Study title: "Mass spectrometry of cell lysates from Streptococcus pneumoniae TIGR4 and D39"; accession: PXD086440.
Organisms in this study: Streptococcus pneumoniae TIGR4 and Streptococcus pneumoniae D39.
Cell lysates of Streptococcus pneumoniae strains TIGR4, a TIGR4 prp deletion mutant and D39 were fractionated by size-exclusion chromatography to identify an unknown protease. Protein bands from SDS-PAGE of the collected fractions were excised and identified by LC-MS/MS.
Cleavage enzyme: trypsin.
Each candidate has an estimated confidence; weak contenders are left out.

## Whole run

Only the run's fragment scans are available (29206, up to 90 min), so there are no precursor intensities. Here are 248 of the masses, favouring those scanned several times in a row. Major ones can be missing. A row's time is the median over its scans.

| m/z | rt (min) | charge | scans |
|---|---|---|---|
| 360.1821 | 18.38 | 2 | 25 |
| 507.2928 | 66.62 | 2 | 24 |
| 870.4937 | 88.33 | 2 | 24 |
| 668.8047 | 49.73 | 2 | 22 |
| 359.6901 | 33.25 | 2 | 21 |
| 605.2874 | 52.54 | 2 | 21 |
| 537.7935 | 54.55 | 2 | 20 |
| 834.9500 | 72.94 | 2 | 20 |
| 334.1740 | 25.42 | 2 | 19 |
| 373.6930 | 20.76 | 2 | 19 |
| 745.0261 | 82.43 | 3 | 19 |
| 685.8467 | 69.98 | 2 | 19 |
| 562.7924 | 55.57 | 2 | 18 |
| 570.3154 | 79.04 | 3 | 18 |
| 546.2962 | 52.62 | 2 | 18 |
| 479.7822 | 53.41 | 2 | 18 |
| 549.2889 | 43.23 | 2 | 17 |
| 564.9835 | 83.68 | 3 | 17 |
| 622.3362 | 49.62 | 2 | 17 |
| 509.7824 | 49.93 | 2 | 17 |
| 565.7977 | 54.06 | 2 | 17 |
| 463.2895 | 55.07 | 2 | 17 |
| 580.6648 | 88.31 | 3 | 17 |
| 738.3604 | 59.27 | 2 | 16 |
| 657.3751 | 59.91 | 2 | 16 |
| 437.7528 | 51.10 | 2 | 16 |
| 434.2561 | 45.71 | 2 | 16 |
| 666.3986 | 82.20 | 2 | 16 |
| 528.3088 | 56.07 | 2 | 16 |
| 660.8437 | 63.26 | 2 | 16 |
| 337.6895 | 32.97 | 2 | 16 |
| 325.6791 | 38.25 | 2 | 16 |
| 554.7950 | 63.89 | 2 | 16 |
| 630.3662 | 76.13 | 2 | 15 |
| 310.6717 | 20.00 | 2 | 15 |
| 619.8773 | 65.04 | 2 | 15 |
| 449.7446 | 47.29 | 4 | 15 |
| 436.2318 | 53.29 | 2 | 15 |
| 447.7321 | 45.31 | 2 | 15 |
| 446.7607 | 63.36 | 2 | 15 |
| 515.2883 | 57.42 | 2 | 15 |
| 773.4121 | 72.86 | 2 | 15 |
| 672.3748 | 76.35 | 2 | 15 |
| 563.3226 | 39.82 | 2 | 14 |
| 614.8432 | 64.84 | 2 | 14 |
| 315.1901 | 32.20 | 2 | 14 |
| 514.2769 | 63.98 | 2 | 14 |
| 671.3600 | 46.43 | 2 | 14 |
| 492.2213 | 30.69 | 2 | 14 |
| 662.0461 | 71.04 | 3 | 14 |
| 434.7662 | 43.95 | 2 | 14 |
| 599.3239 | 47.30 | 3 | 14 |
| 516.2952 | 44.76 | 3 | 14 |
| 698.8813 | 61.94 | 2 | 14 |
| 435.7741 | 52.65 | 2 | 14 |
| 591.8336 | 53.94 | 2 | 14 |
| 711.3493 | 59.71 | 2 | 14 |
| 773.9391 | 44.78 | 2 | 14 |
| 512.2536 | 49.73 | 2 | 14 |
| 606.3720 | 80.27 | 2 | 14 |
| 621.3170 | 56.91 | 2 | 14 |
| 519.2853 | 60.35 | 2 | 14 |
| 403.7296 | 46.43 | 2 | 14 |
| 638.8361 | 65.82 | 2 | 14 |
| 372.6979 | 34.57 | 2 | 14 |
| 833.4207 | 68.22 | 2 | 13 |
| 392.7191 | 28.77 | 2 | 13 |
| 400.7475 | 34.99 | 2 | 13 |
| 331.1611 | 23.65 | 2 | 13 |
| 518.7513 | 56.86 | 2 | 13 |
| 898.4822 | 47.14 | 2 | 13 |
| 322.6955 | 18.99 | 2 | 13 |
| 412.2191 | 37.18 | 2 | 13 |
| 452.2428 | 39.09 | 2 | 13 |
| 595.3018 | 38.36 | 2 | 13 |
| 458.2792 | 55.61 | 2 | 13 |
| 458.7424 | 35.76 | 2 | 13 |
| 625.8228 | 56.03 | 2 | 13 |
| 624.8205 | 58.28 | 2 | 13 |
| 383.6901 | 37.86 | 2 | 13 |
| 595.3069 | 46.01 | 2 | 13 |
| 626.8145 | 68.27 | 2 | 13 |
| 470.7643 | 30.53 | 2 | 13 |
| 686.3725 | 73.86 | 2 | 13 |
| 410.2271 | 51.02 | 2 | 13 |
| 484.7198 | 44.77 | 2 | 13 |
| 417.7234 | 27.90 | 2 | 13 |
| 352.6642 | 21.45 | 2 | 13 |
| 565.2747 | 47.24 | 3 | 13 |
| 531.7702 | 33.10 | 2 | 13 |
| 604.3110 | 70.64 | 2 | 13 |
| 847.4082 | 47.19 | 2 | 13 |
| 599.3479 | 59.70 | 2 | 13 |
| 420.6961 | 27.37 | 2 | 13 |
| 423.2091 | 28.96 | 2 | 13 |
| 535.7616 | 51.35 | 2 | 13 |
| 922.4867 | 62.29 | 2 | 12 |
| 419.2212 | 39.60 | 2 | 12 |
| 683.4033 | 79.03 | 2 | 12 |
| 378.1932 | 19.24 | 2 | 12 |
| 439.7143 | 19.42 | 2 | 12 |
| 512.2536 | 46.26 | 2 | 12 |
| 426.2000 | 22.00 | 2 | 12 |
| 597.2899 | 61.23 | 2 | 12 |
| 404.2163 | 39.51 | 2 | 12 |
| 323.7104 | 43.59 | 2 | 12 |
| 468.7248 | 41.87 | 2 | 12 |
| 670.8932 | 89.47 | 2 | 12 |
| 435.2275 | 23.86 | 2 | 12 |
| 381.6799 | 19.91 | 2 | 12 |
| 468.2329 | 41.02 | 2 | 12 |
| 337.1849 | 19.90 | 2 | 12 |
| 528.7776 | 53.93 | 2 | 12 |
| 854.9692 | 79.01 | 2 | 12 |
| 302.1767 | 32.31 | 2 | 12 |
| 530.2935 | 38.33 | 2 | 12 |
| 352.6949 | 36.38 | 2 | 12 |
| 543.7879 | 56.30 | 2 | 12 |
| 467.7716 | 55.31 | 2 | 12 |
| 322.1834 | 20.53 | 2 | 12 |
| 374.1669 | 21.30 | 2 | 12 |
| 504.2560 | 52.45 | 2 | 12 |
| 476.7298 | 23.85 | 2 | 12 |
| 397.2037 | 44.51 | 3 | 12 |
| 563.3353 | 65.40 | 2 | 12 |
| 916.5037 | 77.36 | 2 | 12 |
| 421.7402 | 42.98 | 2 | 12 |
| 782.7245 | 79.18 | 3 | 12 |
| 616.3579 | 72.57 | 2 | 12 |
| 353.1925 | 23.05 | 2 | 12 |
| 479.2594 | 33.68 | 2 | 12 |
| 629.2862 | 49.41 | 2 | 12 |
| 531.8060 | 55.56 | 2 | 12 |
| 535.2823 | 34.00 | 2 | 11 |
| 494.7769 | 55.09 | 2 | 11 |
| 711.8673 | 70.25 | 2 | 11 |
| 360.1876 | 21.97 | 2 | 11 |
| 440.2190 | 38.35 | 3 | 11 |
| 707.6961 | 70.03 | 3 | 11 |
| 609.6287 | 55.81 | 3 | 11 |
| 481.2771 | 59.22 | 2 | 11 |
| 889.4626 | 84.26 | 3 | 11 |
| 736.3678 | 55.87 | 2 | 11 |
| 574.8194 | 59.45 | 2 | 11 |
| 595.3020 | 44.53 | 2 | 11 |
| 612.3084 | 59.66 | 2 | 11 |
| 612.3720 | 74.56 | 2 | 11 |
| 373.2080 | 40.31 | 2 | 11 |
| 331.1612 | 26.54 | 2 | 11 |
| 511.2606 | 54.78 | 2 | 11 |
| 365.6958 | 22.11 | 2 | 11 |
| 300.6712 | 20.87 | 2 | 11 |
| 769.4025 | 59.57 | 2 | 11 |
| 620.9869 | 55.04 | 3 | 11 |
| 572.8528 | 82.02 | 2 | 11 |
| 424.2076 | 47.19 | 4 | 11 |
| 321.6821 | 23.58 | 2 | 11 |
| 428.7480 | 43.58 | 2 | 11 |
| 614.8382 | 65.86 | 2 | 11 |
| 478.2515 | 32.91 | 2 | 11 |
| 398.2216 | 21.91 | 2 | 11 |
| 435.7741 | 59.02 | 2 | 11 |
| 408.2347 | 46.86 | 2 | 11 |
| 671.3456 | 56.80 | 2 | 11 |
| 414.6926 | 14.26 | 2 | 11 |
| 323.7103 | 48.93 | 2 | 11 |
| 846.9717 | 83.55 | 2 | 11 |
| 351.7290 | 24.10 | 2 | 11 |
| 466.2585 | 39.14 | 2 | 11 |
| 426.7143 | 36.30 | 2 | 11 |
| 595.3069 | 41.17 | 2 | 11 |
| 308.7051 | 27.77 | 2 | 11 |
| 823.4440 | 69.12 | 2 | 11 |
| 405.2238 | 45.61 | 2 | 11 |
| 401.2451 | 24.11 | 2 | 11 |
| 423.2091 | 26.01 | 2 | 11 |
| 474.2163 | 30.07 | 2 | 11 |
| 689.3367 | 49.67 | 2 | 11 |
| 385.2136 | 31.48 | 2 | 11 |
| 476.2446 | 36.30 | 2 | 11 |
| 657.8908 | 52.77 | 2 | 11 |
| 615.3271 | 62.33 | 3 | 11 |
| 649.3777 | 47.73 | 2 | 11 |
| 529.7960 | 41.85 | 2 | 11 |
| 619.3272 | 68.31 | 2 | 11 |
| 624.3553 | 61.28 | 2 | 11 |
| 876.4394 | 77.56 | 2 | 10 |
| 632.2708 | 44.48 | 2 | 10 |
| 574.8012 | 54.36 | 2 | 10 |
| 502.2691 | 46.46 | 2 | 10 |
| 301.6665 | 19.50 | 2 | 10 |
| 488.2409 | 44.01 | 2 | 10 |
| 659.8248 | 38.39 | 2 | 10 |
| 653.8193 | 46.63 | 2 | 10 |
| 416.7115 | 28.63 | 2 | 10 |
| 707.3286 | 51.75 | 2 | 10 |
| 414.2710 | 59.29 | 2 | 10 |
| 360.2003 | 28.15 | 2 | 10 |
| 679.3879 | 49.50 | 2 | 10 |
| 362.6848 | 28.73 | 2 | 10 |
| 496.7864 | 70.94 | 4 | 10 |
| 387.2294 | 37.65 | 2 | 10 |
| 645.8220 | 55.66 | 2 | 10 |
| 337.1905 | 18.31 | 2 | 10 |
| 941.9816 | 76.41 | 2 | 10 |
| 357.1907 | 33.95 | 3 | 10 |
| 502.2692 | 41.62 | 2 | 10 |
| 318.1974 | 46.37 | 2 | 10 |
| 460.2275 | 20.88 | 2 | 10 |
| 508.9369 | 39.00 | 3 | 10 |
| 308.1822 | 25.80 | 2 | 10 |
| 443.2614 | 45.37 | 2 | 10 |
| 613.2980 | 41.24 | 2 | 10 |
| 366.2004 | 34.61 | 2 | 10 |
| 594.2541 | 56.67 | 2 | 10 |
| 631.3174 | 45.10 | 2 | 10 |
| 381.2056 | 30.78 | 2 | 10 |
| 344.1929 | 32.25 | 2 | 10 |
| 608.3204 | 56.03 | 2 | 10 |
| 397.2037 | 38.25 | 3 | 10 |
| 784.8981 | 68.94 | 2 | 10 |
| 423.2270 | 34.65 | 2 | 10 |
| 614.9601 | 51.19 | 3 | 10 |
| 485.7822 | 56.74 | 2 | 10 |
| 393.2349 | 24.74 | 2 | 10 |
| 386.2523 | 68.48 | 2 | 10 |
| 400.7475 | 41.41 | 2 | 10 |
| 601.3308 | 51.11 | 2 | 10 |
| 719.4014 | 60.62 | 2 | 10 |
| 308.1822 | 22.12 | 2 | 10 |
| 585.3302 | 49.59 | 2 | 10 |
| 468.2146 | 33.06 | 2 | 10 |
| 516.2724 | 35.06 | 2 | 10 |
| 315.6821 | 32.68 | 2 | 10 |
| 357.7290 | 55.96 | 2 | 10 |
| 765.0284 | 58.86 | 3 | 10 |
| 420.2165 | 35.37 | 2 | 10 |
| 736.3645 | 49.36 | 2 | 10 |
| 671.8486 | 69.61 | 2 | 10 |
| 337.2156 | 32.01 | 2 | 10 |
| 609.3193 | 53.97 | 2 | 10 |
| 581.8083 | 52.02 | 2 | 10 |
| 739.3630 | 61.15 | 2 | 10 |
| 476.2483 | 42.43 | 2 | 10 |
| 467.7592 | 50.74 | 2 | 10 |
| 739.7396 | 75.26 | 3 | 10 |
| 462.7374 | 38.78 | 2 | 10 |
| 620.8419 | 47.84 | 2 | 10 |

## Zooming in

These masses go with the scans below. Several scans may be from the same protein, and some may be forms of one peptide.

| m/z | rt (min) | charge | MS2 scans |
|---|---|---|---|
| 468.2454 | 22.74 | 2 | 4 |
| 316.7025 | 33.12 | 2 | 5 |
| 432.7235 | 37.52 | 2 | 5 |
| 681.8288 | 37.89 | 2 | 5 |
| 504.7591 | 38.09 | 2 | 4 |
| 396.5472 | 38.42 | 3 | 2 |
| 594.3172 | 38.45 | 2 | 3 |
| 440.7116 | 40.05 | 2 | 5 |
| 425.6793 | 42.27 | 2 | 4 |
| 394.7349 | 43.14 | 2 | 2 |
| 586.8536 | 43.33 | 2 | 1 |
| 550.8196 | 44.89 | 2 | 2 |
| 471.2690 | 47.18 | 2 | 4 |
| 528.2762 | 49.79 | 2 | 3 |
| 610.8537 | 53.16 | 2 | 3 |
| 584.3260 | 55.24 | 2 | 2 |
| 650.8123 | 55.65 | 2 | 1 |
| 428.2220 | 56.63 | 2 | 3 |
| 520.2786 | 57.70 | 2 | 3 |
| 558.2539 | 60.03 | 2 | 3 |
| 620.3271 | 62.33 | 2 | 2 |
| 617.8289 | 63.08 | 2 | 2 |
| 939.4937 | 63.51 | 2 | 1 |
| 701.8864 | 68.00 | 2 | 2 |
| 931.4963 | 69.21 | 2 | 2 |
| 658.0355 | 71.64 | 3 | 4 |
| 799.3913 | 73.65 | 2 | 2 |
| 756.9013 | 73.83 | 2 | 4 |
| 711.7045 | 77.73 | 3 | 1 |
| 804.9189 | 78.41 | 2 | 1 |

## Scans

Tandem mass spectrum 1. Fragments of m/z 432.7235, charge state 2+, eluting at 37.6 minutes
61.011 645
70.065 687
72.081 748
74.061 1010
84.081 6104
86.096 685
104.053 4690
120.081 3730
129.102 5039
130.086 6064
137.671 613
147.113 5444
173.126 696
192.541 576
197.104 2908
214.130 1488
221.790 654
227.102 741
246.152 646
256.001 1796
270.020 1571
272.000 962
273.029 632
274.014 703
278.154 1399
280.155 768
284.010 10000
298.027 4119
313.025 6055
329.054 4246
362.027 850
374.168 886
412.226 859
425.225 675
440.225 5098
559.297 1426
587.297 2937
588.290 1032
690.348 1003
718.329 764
Ion assignments:
Imm-K-NH3 84.081
y1-NH3 130.086
y1 147.113
b4 440.225
y1-H2O 129.102
Imm-M 104.053
Imm-F 120.081
b5 587.297
b2-NH3 197.104
b2 214.130
a5 559.297
y2 278.154
b6 718.329
Imm-P 70.065
y3 425.225
Best hit: GRPEFMK (very likely)
Source protein: Endopeptidase O (pepO, A0A0H2ZQ35)

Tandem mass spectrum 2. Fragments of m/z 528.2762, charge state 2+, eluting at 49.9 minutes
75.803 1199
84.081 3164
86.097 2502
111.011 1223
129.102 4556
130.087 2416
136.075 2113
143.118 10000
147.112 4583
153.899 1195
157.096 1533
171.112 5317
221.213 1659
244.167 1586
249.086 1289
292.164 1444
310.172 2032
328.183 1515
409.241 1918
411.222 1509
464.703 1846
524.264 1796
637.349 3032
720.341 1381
Ion assignments:
a2 143.118
b2 171.112
y1 147.112
y1-H2O 129.102
Imm-K-NH3 84.081
y5 637.349
Imm-L/I 86.097
y1-NH3 130.087
Imm-Y 136.075
y2 310.172
y3 409.241
y4 524.264
a3 244.167
int IDV 328.183
y2-H2O 292.164
Best hit: VATM(ox)IDVYK (near certain)
Source protein: Endopeptidase O (pepO, A0A0H2ZQ35)

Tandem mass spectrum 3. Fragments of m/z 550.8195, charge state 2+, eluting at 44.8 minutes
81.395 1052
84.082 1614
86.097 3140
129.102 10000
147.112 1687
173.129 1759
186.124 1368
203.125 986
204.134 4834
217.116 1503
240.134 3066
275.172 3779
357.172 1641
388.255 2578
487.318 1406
Ion assignments:
y1-H2O 129.102
y2 275.172
Imm-L/I 86.097
y3 388.255
y1 147.112
Imm-K-NH3 84.082
Best hit: KLGDELGIQK (likely); or EKENLVIAGK (long shot)
Source protein: Integrase/recombinase, phage integrase family protein (xerC, A0A4J1Z401), if the peptide is right

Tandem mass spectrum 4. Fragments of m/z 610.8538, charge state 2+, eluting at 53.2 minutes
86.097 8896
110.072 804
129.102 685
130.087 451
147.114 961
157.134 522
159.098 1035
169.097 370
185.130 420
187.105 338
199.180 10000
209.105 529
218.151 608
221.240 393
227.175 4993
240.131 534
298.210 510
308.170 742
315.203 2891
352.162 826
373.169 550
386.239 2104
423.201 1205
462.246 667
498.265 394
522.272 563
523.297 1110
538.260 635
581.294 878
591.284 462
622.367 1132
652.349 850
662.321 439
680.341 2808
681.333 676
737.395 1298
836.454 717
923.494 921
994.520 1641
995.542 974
Ion assignments:
a2 199.180
Imm-L/I 86.097
b2 227.175
y3 315.203
y4 386.239
y10 994.520
y7 737.395
int DVHA 423.201
y6 622.367
y5 523.297
y1 147.114
y9 923.494
int DVH 352.162
Imm-H 110.072
int VHA 308.170
y8 836.454
y1-H2O 129.102
y9++ 462.246
y2 218.151
int ASVD 373.169
int HA 209.105
int LA-CO 157.134
b3 298.210
y1-NH3 130.087
int LA 185.130
int AP 169.097
Best hit: LLASVDVHAPAK (near certain)
Source protein: Endopeptidase O (pepO, A0A0H2ZQ35)

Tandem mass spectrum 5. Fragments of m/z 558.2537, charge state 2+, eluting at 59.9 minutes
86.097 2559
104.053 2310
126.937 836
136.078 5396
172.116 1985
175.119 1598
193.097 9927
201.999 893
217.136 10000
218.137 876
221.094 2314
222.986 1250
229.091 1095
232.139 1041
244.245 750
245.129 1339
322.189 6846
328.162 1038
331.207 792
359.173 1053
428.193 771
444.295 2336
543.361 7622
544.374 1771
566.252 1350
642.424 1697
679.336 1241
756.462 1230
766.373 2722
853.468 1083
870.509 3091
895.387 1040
Ion assignments:
a2 193.097
y2 322.189
Imm-Y 136.078
y6 766.373
Imm-L/I 86.097
b2 221.094
y1 175.119
y4 566.252
y5 679.336
Best hit: GYESLEDFR (near certain)
Source protein: Probable dihydroorotate dehydrogenase A (fumarate) (pyrDA, Q9X9S0)
Probable co-eluting peptide: MINNVVLVGR, charge 2, m/z 557.82; its peaks: y2 232.139, y3 331.207, b3 359.173, y4 444.295, y5 543.361

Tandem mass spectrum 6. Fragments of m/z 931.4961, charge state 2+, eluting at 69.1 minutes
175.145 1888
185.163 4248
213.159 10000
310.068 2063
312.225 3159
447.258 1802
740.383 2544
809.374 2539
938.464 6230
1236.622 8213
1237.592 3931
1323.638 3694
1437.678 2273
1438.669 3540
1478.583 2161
Ion assignments:
b2 213.159
y11 1236.622
y8 938.464
a2 185.163
y12 1323.638
y13 13C 1438.669
b3 312.225
y6 740.383
y13 1437.678
Best hit: VLVLNSPSNPTGMIYTR (very likely)
Source protein: Aminotransferase (aspC, A0A0H2ZNI6)

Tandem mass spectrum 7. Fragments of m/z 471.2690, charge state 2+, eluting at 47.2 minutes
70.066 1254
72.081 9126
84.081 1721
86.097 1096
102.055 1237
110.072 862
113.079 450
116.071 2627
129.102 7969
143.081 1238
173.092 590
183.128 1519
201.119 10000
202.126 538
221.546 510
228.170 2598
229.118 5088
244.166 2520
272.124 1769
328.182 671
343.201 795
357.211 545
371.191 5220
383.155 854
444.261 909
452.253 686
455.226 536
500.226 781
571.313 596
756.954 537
Ion assignments:
Imm-V 72.081
b4 371.191
b2 229.118
y1 116.071
int VK 228.170
y2 244.166
int EAA 272.124
Imm-K-NH3 84.081
Imm-P 70.066
int AA 143.081
Imm-E 102.055
b5 500.226
y7++ 357.211
Best hit: VEAAEVVKP (near certain)
Source protein: Branched-chain amino acid ABC transporter, amino acid-binding protein (livJ, A0A0H2ZLW7)

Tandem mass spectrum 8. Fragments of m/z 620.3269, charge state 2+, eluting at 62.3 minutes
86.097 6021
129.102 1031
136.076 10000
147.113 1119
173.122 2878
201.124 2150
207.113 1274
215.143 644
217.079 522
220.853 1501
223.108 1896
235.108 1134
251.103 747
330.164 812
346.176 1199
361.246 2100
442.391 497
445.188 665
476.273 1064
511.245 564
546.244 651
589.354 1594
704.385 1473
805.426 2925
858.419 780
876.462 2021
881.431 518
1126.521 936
Ion assignments:
Imm-Y 136.076
Imm-L/I 86.097
y7 805.426
b2 201.124
y3 361.246
y8 876.462
int SY-CO 223.108
y5 589.354
y6 704.385
int YA-CO 207.113
b3-H2O 346.176
int YA 235.108
y1 147.113
y4 476.273
y1-H2O 129.102
int TDL 330.164
int SY 251.103
Best hit: LSYATDLDTLK (near certain)
Source protein: Aminotransferase (aspC, A0A0H2ZNI6)

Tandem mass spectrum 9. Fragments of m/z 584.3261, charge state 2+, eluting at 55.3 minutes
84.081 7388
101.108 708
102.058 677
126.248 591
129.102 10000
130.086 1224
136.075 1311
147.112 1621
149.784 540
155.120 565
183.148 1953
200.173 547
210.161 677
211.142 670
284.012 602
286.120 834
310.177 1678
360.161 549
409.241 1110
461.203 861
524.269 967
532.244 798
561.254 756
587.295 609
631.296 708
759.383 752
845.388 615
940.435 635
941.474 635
Compared with scan 2, this peptide measures about 112.10 Da heavier. Recurring here: that scan's y1, y2, y3 and y4.
Ion assignments:
y1-H2O 129.102
Imm-K-NH3 84.081
y2 310.177
y1 147.112
Imm-Y 136.075
y1-NH3 130.086
y3 409.241
y4 524.269
a1 101.108
b2-H2O 210.161
b2-NH3 211.142
int MID 360.161
a2 200.173
Best hit: KVATMIDVYK (very likely)
Source protein: Endopeptidase O (pepO, A0A0H2ZQ35)

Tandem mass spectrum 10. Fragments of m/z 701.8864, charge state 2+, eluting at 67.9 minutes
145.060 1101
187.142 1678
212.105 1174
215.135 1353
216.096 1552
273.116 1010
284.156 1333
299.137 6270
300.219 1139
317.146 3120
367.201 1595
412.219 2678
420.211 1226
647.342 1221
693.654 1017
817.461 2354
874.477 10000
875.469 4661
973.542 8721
Ion assignments:
y9 874.477
y10 973.542
b4-H2O 299.137
b4 317.146
b5-H2O 412.219
y8 817.461
b3 216.096
y6 647.342
b2 145.060
Best hit: SGATIVGGLLNGTSR (near certain)
Source protein: Undecaprenyl-diphosphatase (uppP, Q04M23)

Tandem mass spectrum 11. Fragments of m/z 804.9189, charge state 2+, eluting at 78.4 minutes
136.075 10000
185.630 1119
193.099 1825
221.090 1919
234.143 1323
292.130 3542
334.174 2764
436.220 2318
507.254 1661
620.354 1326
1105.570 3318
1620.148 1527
Ion assignments:
Imm-Y 136.075
int GYA 292.130
y11 1105.570
b3 334.174
y4 436.220
int GY 221.090
y5 507.254
y6 620.354
y2 234.143
Best hit: IGYAVGEADIIAAMSK (very likely)
Source protein: Aminotransferase (aspC, A0A0H2ZNI6)

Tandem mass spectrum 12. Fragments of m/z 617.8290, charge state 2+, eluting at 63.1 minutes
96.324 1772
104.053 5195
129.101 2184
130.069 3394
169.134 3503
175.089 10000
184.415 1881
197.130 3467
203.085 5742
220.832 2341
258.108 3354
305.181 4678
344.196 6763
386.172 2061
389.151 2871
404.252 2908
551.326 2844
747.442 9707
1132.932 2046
Ion assignments:
a2 175.089
y7 747.442
int PVF 344.196
b2 203.085
Imm-M 104.053
y3 305.181
int VP-CO 169.134
int VP 197.130
int AEG 258.108
y4 404.252
b4 389.151
y5 551.326
y1-H2O 129.101
Best hit: MAEGVPVFVSAK (near certain)
Source protein: Aminotransferase (aspC, A0A0H2ZNI6)

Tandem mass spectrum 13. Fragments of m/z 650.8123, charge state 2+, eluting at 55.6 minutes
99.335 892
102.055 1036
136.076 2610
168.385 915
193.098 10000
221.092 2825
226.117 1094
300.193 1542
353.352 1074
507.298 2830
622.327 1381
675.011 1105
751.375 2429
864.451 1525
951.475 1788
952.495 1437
Relative to scan 5, the neutral mass is about 185.12 Da heavier. The peaks in common include scan 5's b2. Moved by the same mass: that scan's y2 to 507.298 (y4 here), y4 to 751.375 (y6 here), y5 to 864.451 (y7 here), y6 to 951.475 (y8 here).
Ion assignments:
a2 193.098
y4 507.298
b2 221.092
Imm-Y 136.076
y6 751.375
y8 951.475
y7 864.451
y5 622.327
Imm-E 102.055
Best hit: GYESLEDFRGK (near certain)
Source protein: Probable dihydroorotate dehydrogenase A (fumarate) (pyrDA, Q9X9S0)

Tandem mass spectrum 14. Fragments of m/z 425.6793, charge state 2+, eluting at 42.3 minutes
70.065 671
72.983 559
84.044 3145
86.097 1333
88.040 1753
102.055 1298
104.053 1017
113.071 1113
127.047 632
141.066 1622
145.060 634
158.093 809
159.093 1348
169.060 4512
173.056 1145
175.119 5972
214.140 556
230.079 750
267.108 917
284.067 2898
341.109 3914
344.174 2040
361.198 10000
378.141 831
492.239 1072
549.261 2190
Ion assignments:
y2 361.198
y1 175.119
b2-H2O 169.060
b4-H2O 341.109
Imm-E-H2O 84.044
y4 549.261
y2-NH3 344.174
Imm-D 88.040
Imm-W 159.093
a1 102.055
int GD 173.056
y3 492.239
Imm-M 104.053
y1-NH3 158.093
int GDG 230.079
int GD-CO 145.060
Best hit: EGDGMWR (near certain)
Source protein: Endopeptidase O (pepO, A0A0H2ZQ35)

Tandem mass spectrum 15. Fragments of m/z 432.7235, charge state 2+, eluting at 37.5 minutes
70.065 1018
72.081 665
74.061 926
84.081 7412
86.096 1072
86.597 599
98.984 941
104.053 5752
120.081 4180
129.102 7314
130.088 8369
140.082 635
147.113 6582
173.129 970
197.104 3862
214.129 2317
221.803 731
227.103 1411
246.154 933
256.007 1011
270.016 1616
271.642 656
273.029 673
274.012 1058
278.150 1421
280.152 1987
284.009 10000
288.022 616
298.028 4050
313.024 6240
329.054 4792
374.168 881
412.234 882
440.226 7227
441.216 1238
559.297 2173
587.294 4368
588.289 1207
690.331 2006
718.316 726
The same precursor as scan 1 and at about the same time. The peaks in common include scan 1's b2, b4, b5, y1 and y2.
Ion assignments:
y1-NH3 130.088
Imm-K-NH3 84.081
y1-H2O 129.102
b4 440.226
y1 147.113
Imm-M 104.053
b5 587.294
Imm-F 120.081
b2-NH3 197.104
b2 214.129
a5 559.297
y2 278.150
int PE 227.103
Imm-P 70.065
int PEF 374.168
Best hit: GRPEFMK (very likely)
Source protein: Endopeptidase O (pepO, A0A0H2ZQ35)

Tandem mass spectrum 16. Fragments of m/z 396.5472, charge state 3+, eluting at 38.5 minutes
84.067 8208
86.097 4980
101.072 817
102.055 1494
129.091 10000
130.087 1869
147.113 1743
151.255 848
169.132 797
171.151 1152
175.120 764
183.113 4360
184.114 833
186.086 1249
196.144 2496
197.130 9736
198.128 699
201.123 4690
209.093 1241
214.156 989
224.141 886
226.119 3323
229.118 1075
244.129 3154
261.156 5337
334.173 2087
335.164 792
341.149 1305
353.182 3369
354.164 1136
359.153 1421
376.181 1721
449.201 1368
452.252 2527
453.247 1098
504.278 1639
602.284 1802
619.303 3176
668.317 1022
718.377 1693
Ion assignments:
y2 261.156
Imm-L/I 86.097
b3-H2O 353.182
y5 619.303
y2-NH3 244.129
b4-H2O 452.252
y1-NH3 130.087
y5-NH3 602.284
y1 147.113
y3 376.181
y6 718.377
y4 504.278
Imm-E 102.055
y3-NH3 359.153
b3-NH3 354.164
a2 214.156
b2-H2O 224.141
a1 101.072
Best hit: QIEVVDKDNK (near certain)
Source protein: Branched-chain amino acid ABC transporter, amino acid-binding protein (livJ, A0A0H2ZLW7)

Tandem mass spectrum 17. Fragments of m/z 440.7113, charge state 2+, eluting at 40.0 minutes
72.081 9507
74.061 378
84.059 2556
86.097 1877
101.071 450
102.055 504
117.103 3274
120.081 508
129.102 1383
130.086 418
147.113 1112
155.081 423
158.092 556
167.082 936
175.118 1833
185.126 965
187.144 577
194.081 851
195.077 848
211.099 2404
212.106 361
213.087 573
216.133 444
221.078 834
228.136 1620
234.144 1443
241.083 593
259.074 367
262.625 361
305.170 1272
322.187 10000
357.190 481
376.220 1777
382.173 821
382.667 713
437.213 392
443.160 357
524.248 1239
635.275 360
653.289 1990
Ion assignments:
y2 322.187
Imm-V 72.081
y5 653.289
y1 175.118
b2 228.136
y4 524.248
y6-H2O++ 382.173
y6-NH3++ 382.667
y1-NH3 158.092
Imm-F 120.081
Imm-E 102.055
Imm-Q 101.071
y3 437.213
y4++ 262.625
y5-H2O 635.275
Best hit: VQESDFR (near certain)
Source protein: Probable dihydroorotate dehydrogenase A (fumarate) (pyrDA, Q9X9S0)

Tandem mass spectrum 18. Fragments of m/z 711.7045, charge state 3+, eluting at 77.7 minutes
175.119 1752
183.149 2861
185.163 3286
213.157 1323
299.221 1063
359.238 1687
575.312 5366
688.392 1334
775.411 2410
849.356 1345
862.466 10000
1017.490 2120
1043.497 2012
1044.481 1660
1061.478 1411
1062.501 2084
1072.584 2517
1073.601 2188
Ion assignments:
y8 862.466
y5 575.312
a2 185.163
y10 1072.584
b9-H2O 1043.497
y1 175.119
y3 359.238
b9-NH3 1044.481
y6 688.392
b2 213.157
Best hit: LVYNGHEFTPISSLSEAIR (very likely)
Source protein: Aminotransferase (aspC, A0A0H2ZNI6)

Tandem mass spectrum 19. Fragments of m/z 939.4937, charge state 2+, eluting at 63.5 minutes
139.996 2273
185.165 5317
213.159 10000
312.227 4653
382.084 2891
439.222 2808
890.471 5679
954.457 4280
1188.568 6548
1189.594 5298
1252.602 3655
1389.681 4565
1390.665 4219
Against scan 6, the neutral mass is about 16.00 Da heavier. The peaks in common include that scan's b2 and b3. Shifted by that mass: scan 6's y8 to 954.457, y11 to 1252.602.
Ion assignments:
b2 213.159
y8-CH4SO 890.471
a2 185.165
b3 312.227
y8 954.457
y11 1252.602
y3 439.222
Best hit: VLVLNSPSNPTGM(ox)IYTR (very likely)
Source protein: Aminotransferase (aspC, A0A0H2ZNI6)

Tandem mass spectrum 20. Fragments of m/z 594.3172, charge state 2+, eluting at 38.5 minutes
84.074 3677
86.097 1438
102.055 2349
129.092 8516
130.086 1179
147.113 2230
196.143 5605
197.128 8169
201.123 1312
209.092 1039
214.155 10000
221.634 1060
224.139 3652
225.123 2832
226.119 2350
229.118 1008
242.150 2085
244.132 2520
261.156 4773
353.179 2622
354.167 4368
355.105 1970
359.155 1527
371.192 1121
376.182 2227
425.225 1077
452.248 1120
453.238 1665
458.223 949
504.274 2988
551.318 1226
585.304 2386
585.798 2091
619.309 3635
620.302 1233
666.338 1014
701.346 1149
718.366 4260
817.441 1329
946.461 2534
Same neutral mass as scan 16, in a different charge state and at about the same time. Recurring here: scan 16's y1, y2, y3, y4, y5 and y6.
Ion assignments:
a2 214.155
y2 261.156
b3-NH3 354.167
y6 718.366
b2-H2O 224.139
y5 619.309
y4 504.274
b2-NH3 225.123
b3-H2O 353.179
y2-NH3 244.132
Imm-E 102.055
y1 147.113
y3 376.182
precursor-NH3++ 585.798
b2 242.150
b4-NH3 453.238
y3-NH3 359.155
Imm-L/I 86.097
y7 817.441
int EV-CO 201.123
b5-H2O 551.318
y1-NH3 130.086
y6-NH3 701.346
b3 371.192
b4-H2O 452.248
int EV 229.118
int VDKD 458.223
Best hit: QIEVVDKDNK (near certain)
Source protein: Branched-chain amino acid ABC transporter, amino acid-binding protein (livJ, A0A0H2ZLW7)

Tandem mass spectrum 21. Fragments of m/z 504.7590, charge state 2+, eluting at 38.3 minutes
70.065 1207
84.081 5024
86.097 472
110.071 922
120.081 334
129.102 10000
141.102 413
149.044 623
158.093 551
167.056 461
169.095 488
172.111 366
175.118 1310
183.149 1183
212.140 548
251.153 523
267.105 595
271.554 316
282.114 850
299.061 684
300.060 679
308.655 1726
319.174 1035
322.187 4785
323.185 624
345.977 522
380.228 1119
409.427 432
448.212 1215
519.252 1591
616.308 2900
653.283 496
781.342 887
Relative to scan 17, this peptide measures about 128.10 Da heavier. Recurring here: that scan's y1, y2 and y5.
Ion assignments:
Imm-K-NH3 84.081
y2 322.187
y1 175.118
y6 781.342
y1-NH3 158.093
y5 653.283
Imm-F 120.081
Best hit: KVQESDFR (near certain)
Source protein: Probable dihydroorotate dehydrogenase A (fumarate) (pyrDA, Q9X9S0)
Probable co-eluting peptide: M(ox)KLHELKPAEGSR, charge 3, m/z 504.60; its peaks: y3 319.174, y4 448.212, y5 519.252, y6 616.308

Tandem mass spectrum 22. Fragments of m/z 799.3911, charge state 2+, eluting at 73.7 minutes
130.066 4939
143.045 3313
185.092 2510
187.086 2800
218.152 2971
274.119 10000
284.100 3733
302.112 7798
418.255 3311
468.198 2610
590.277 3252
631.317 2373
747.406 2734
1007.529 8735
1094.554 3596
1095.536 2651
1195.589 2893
Ion assignments:
a2 274.119
y9 1007.529
b2 302.112
b2-H2O 284.100
y10 1094.554
y2 218.152
int SP 185.092
Best hit: DWTTSPYSLESLAK (very likely)
Source protein: Tributyrin esterase (estA, A0A0H2ZPC1)

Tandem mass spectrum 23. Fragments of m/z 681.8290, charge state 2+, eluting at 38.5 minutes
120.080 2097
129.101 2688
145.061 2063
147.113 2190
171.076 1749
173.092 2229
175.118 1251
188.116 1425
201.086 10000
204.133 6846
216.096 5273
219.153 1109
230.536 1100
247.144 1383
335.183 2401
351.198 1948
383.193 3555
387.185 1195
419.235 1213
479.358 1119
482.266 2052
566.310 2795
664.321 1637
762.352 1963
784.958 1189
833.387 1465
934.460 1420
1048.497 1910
Ion assignments:
b3 216.096
y1-H2O 129.101
y1 147.113
b2 145.061
y7 762.352
y10 1048.497
y8 833.387
y9 934.460
y3-H2O 387.185
Best hit: SGAVNTAGNSVEEK (near certain)
Source protein: Branched-chain amino acid ABC transporter, amino acid-binding protein (livJ, A0A0H2ZLW7)

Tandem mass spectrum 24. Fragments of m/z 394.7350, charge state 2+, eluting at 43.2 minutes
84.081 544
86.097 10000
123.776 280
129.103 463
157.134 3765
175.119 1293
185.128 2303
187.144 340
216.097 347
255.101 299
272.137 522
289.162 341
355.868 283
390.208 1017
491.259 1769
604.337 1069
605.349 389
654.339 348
Ion assignments:
Imm-L/I 86.097
a2 157.134
b2 185.128
y4 491.259
y1 175.119
y5 604.337
y3 390.208
y2-NH3 272.137
int TN 216.097
y2 289.162
Best hit: LALTTNR (near certain)
Source protein: Tributyrin esterase (estA, A0A0H2ZPC1)

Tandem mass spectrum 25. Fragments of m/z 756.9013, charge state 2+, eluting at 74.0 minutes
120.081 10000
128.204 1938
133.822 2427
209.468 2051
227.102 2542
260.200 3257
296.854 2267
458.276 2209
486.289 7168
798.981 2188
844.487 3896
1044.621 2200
Ion assignments:
Imm-F 120.081
y4 486.289
y8 844.487
y2 260.200
int PE 227.102
Best hit: ASFYTVTSGLPELK (toss-up)
Source protein: Aminotransferase (aspC, A0A0H2ZNI6), if the peptide is right

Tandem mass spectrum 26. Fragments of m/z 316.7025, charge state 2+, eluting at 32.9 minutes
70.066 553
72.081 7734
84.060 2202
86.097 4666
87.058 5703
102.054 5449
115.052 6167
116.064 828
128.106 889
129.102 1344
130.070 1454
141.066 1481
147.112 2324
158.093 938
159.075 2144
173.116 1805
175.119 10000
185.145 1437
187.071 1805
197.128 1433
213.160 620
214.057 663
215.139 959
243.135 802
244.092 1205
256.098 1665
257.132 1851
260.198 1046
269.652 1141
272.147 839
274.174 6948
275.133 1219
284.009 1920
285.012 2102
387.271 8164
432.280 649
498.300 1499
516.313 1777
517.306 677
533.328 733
Ion assignments: nothing assigned
Best hit: unassigned

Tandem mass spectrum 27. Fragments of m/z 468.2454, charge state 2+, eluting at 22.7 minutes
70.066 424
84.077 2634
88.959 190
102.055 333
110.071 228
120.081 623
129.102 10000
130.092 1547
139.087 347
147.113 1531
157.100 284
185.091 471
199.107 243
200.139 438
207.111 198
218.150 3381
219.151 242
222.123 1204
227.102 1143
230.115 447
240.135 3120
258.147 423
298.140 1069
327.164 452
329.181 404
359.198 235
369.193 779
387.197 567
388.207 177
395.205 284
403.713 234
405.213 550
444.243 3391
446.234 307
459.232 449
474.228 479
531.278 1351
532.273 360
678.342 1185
Ion assignments:
y1-H2O 129.102
y4 444.243
y2 218.150
b2-H2O 240.135
y1 147.113
y5 531.278
y6 678.342
int PE 227.102
int PEA 298.140
Imm-F 120.081
b3 405.213
b4-H2O 474.228
int SP 185.091
y2-H2O 200.139
Imm-P 70.066
b2 258.147
y3-H2O 329.181
a1 102.055
int PE-CO 199.107
Best hit: EKFSPEAK (near certain)
Source protein: Endopeptidase O (pepO, A0A0H2ZQ35)

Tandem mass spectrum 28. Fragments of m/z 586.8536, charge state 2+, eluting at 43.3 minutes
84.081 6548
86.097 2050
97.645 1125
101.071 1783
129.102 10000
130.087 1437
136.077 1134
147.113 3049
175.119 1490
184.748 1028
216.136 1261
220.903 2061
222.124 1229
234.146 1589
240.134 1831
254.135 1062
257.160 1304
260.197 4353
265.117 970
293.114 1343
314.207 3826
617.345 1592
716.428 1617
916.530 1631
Ion assignments:
y1-H2O 129.102
Imm-K-NH3 84.081
y1 147.113
Imm-L/I 86.097
b2-NH3 240.134
Imm-Q 101.071
y7 716.428
y2 234.146
y1-NH3 130.087
b2 257.160
y2-H2O 216.136
Best hit: KQTVVINGVSK (very likely)
Source protein: Aminotransferase (aspC, A0A0H2ZNI6)

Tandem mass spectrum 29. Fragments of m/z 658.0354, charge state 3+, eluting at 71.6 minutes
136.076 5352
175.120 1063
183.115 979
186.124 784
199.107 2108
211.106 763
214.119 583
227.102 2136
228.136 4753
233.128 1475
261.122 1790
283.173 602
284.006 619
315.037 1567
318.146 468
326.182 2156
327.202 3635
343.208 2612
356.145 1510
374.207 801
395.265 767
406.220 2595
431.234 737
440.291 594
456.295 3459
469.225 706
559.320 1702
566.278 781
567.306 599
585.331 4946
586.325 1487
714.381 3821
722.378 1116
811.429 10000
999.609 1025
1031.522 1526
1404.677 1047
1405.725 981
Ion assignments:
y7 811.429
Imm-Y 136.076
y5 585.331
b2 228.136
y6 714.381
b3 327.202
y4 456.295
y3 343.208
y7++ 406.220
y3-NH3 326.182
int PE 227.102
int PE-CO 199.107
int PY 261.122
y9 1031.522
int PEE 356.145
int PY-CO 233.128
y1 175.120
int PYI 374.207
int NV-CO 186.124
b2-NH3 211.106
b4 440.291
int NV 214.119
int GYP 318.146
Best hit: LNVIKPYIGYPEELPAR (near certain)
Source protein: Endopeptidase O (pepO, A0A0H2ZQ35)

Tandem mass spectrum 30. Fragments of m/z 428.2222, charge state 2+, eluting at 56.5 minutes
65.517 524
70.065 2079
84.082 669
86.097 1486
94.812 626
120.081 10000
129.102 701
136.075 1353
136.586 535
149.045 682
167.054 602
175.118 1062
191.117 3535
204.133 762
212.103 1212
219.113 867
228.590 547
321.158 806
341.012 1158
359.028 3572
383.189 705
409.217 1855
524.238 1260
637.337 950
Ion assignments:
Imm-F 120.081
a2 191.117
y3 409.217
Imm-L/I 86.097
Imm-Y 136.075
y4 524.238
y1 175.118
y5 637.337
b2 219.113
y2-NH3 321.158
Best hit: AFLDAYR (near certain)
Source protein: Branched-chain amino acid ABC transporter, amino acid-binding protein (livJ, A0A0H2ZLW7)

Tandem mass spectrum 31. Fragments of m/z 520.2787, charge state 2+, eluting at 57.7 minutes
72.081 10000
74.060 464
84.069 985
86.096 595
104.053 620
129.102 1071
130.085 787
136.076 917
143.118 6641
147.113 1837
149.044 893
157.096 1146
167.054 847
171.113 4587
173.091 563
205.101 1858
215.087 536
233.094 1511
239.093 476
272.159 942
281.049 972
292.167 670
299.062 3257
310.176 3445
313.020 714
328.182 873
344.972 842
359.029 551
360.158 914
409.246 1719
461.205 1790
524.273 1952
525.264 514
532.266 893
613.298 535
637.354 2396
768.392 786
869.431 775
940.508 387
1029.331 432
Compared with scan 2, the neutral mass is about 16.00 Da lighter. Recurring here: scan 2's b2, y1, y2, y3, y4 and y5.
Ion assignments:
Imm-V 72.081
a2 143.118
b2 171.113
y2 310.176
y5 637.354
y4 524.273
int TM-CO 205.101
y1 147.113
int TMID 461.205
y3 409.246
int TM 233.094
y1-H2O 129.102
b3 272.159
Imm-Y 136.076
int MID 360.158
y1-NH3 130.085
y6 768.392
y7 869.431
y2-H2O 292.167
Imm-M 104.053
Imm-L/I 86.096
int AT 173.091
b6-H2O 613.298
Imm-T 74.060
Best hit: VATMIDVYK (near certain)
Source protein: Endopeptidase O (pepO, A0A0H2ZQ35)

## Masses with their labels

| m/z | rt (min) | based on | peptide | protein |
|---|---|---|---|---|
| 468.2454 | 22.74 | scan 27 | EKFSPEAK | pepO |
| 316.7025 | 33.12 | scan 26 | unknown | - |
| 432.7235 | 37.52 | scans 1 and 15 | GRPEFMK | pepO |
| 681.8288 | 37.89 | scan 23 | SGAVNTAGNSVEEK | livJ |
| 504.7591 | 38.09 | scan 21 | KVQESDFR | pyrDA |
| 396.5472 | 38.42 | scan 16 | QIEVVDKDNK | livJ |
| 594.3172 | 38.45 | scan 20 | QIEVVDKDNK | livJ |
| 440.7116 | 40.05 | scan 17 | VQESDFR | pyrDA |
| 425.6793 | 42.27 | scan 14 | EGDGMWR | pepO |
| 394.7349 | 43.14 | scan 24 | LALTTNR | estA |
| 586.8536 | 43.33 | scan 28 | KQTVVINGVSK | aspC |
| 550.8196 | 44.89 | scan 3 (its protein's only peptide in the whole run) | KLGDELGIQK (uncertain) | xerC, if the peptide is right (rests on one peptide) |
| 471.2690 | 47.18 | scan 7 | VEAAEVVKP | livJ |
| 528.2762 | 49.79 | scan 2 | VATM(ox)IDVYK | pepO |
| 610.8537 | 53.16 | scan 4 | LLASVDVHAPAK | pepO |
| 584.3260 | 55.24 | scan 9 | KVATMIDVYK | pepO |
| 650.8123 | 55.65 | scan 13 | GYESLEDFRGK | pyrDA |
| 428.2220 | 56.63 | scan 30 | AFLDAYR | livJ |
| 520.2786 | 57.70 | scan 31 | VATMIDVYK | pepO |
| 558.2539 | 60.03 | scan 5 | GYESLEDFR | pyrDA |
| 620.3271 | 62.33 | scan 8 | LSYATDLDTLK | aspC |
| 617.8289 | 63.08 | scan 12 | MAEGVPVFVSAK | aspC |
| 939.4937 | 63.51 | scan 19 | VLVLNSPSNPTGM(ox)IYTR | aspC |
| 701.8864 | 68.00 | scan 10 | SGATIVGGLLNGTSR | uppP |
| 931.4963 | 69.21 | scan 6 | VLVLNSPSNPTGMIYTR | aspC |
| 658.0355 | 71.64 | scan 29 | LNVIKPYIGYPEELPAR | pepO |
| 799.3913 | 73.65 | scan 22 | DWTTSPYSLESLAK | estA |
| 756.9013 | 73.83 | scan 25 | ASFYTVTSGLPELK (uncertain) | aspC, if the peptide is right |
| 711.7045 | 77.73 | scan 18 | LVYNGHEFTPISSLSEAIR | aspC |
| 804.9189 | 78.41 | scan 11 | IGYAVGEADIIAAMSK | aspC |

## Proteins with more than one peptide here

- Scans 1, 2, 4, 9, 14, 15, 27, 29 and 31: 7 peptides of Endopeptidase O (pepO, A0A0H2ZQ35). These scans cover residues 330-337, 343-352, 373-389, 576-594 and 615-621 of its 630 residues.
- Scans 5, 13, 17 and 21: 4 peptides of Probable dihydroorotate dehydrogenase A (fumarate) (pyrDA, Q9X9S0). These scans cover residues 115-122 and 296-306 of its 311 residues.
- Scans 6, 8, 11, 12, 18, 19 and 28: 6 peptides of Aminotransferase (aspC, A0A0H2ZNI6). These scans cover residues 134-145, 167-183, 209-238, 247-262 and 370-380 of its 395 residues. Scan 25 may belong here too.
- Scans 7, 16, 20, 23 and 30: 4 peptides of Branched-chain amino acid ABC transporter, amino acid-binding protein (livJ, A0A0H2ZLW7). These scans cover residues 26-39, 81-90, 299-305 and 378-386 of its 386 residues.
- Scans 22 and 24: 2 peptides of Tributyrin esterase (estA, A0A0H2ZPC1). These scans cover residues 130-136 and 174-187 of its 259 residues.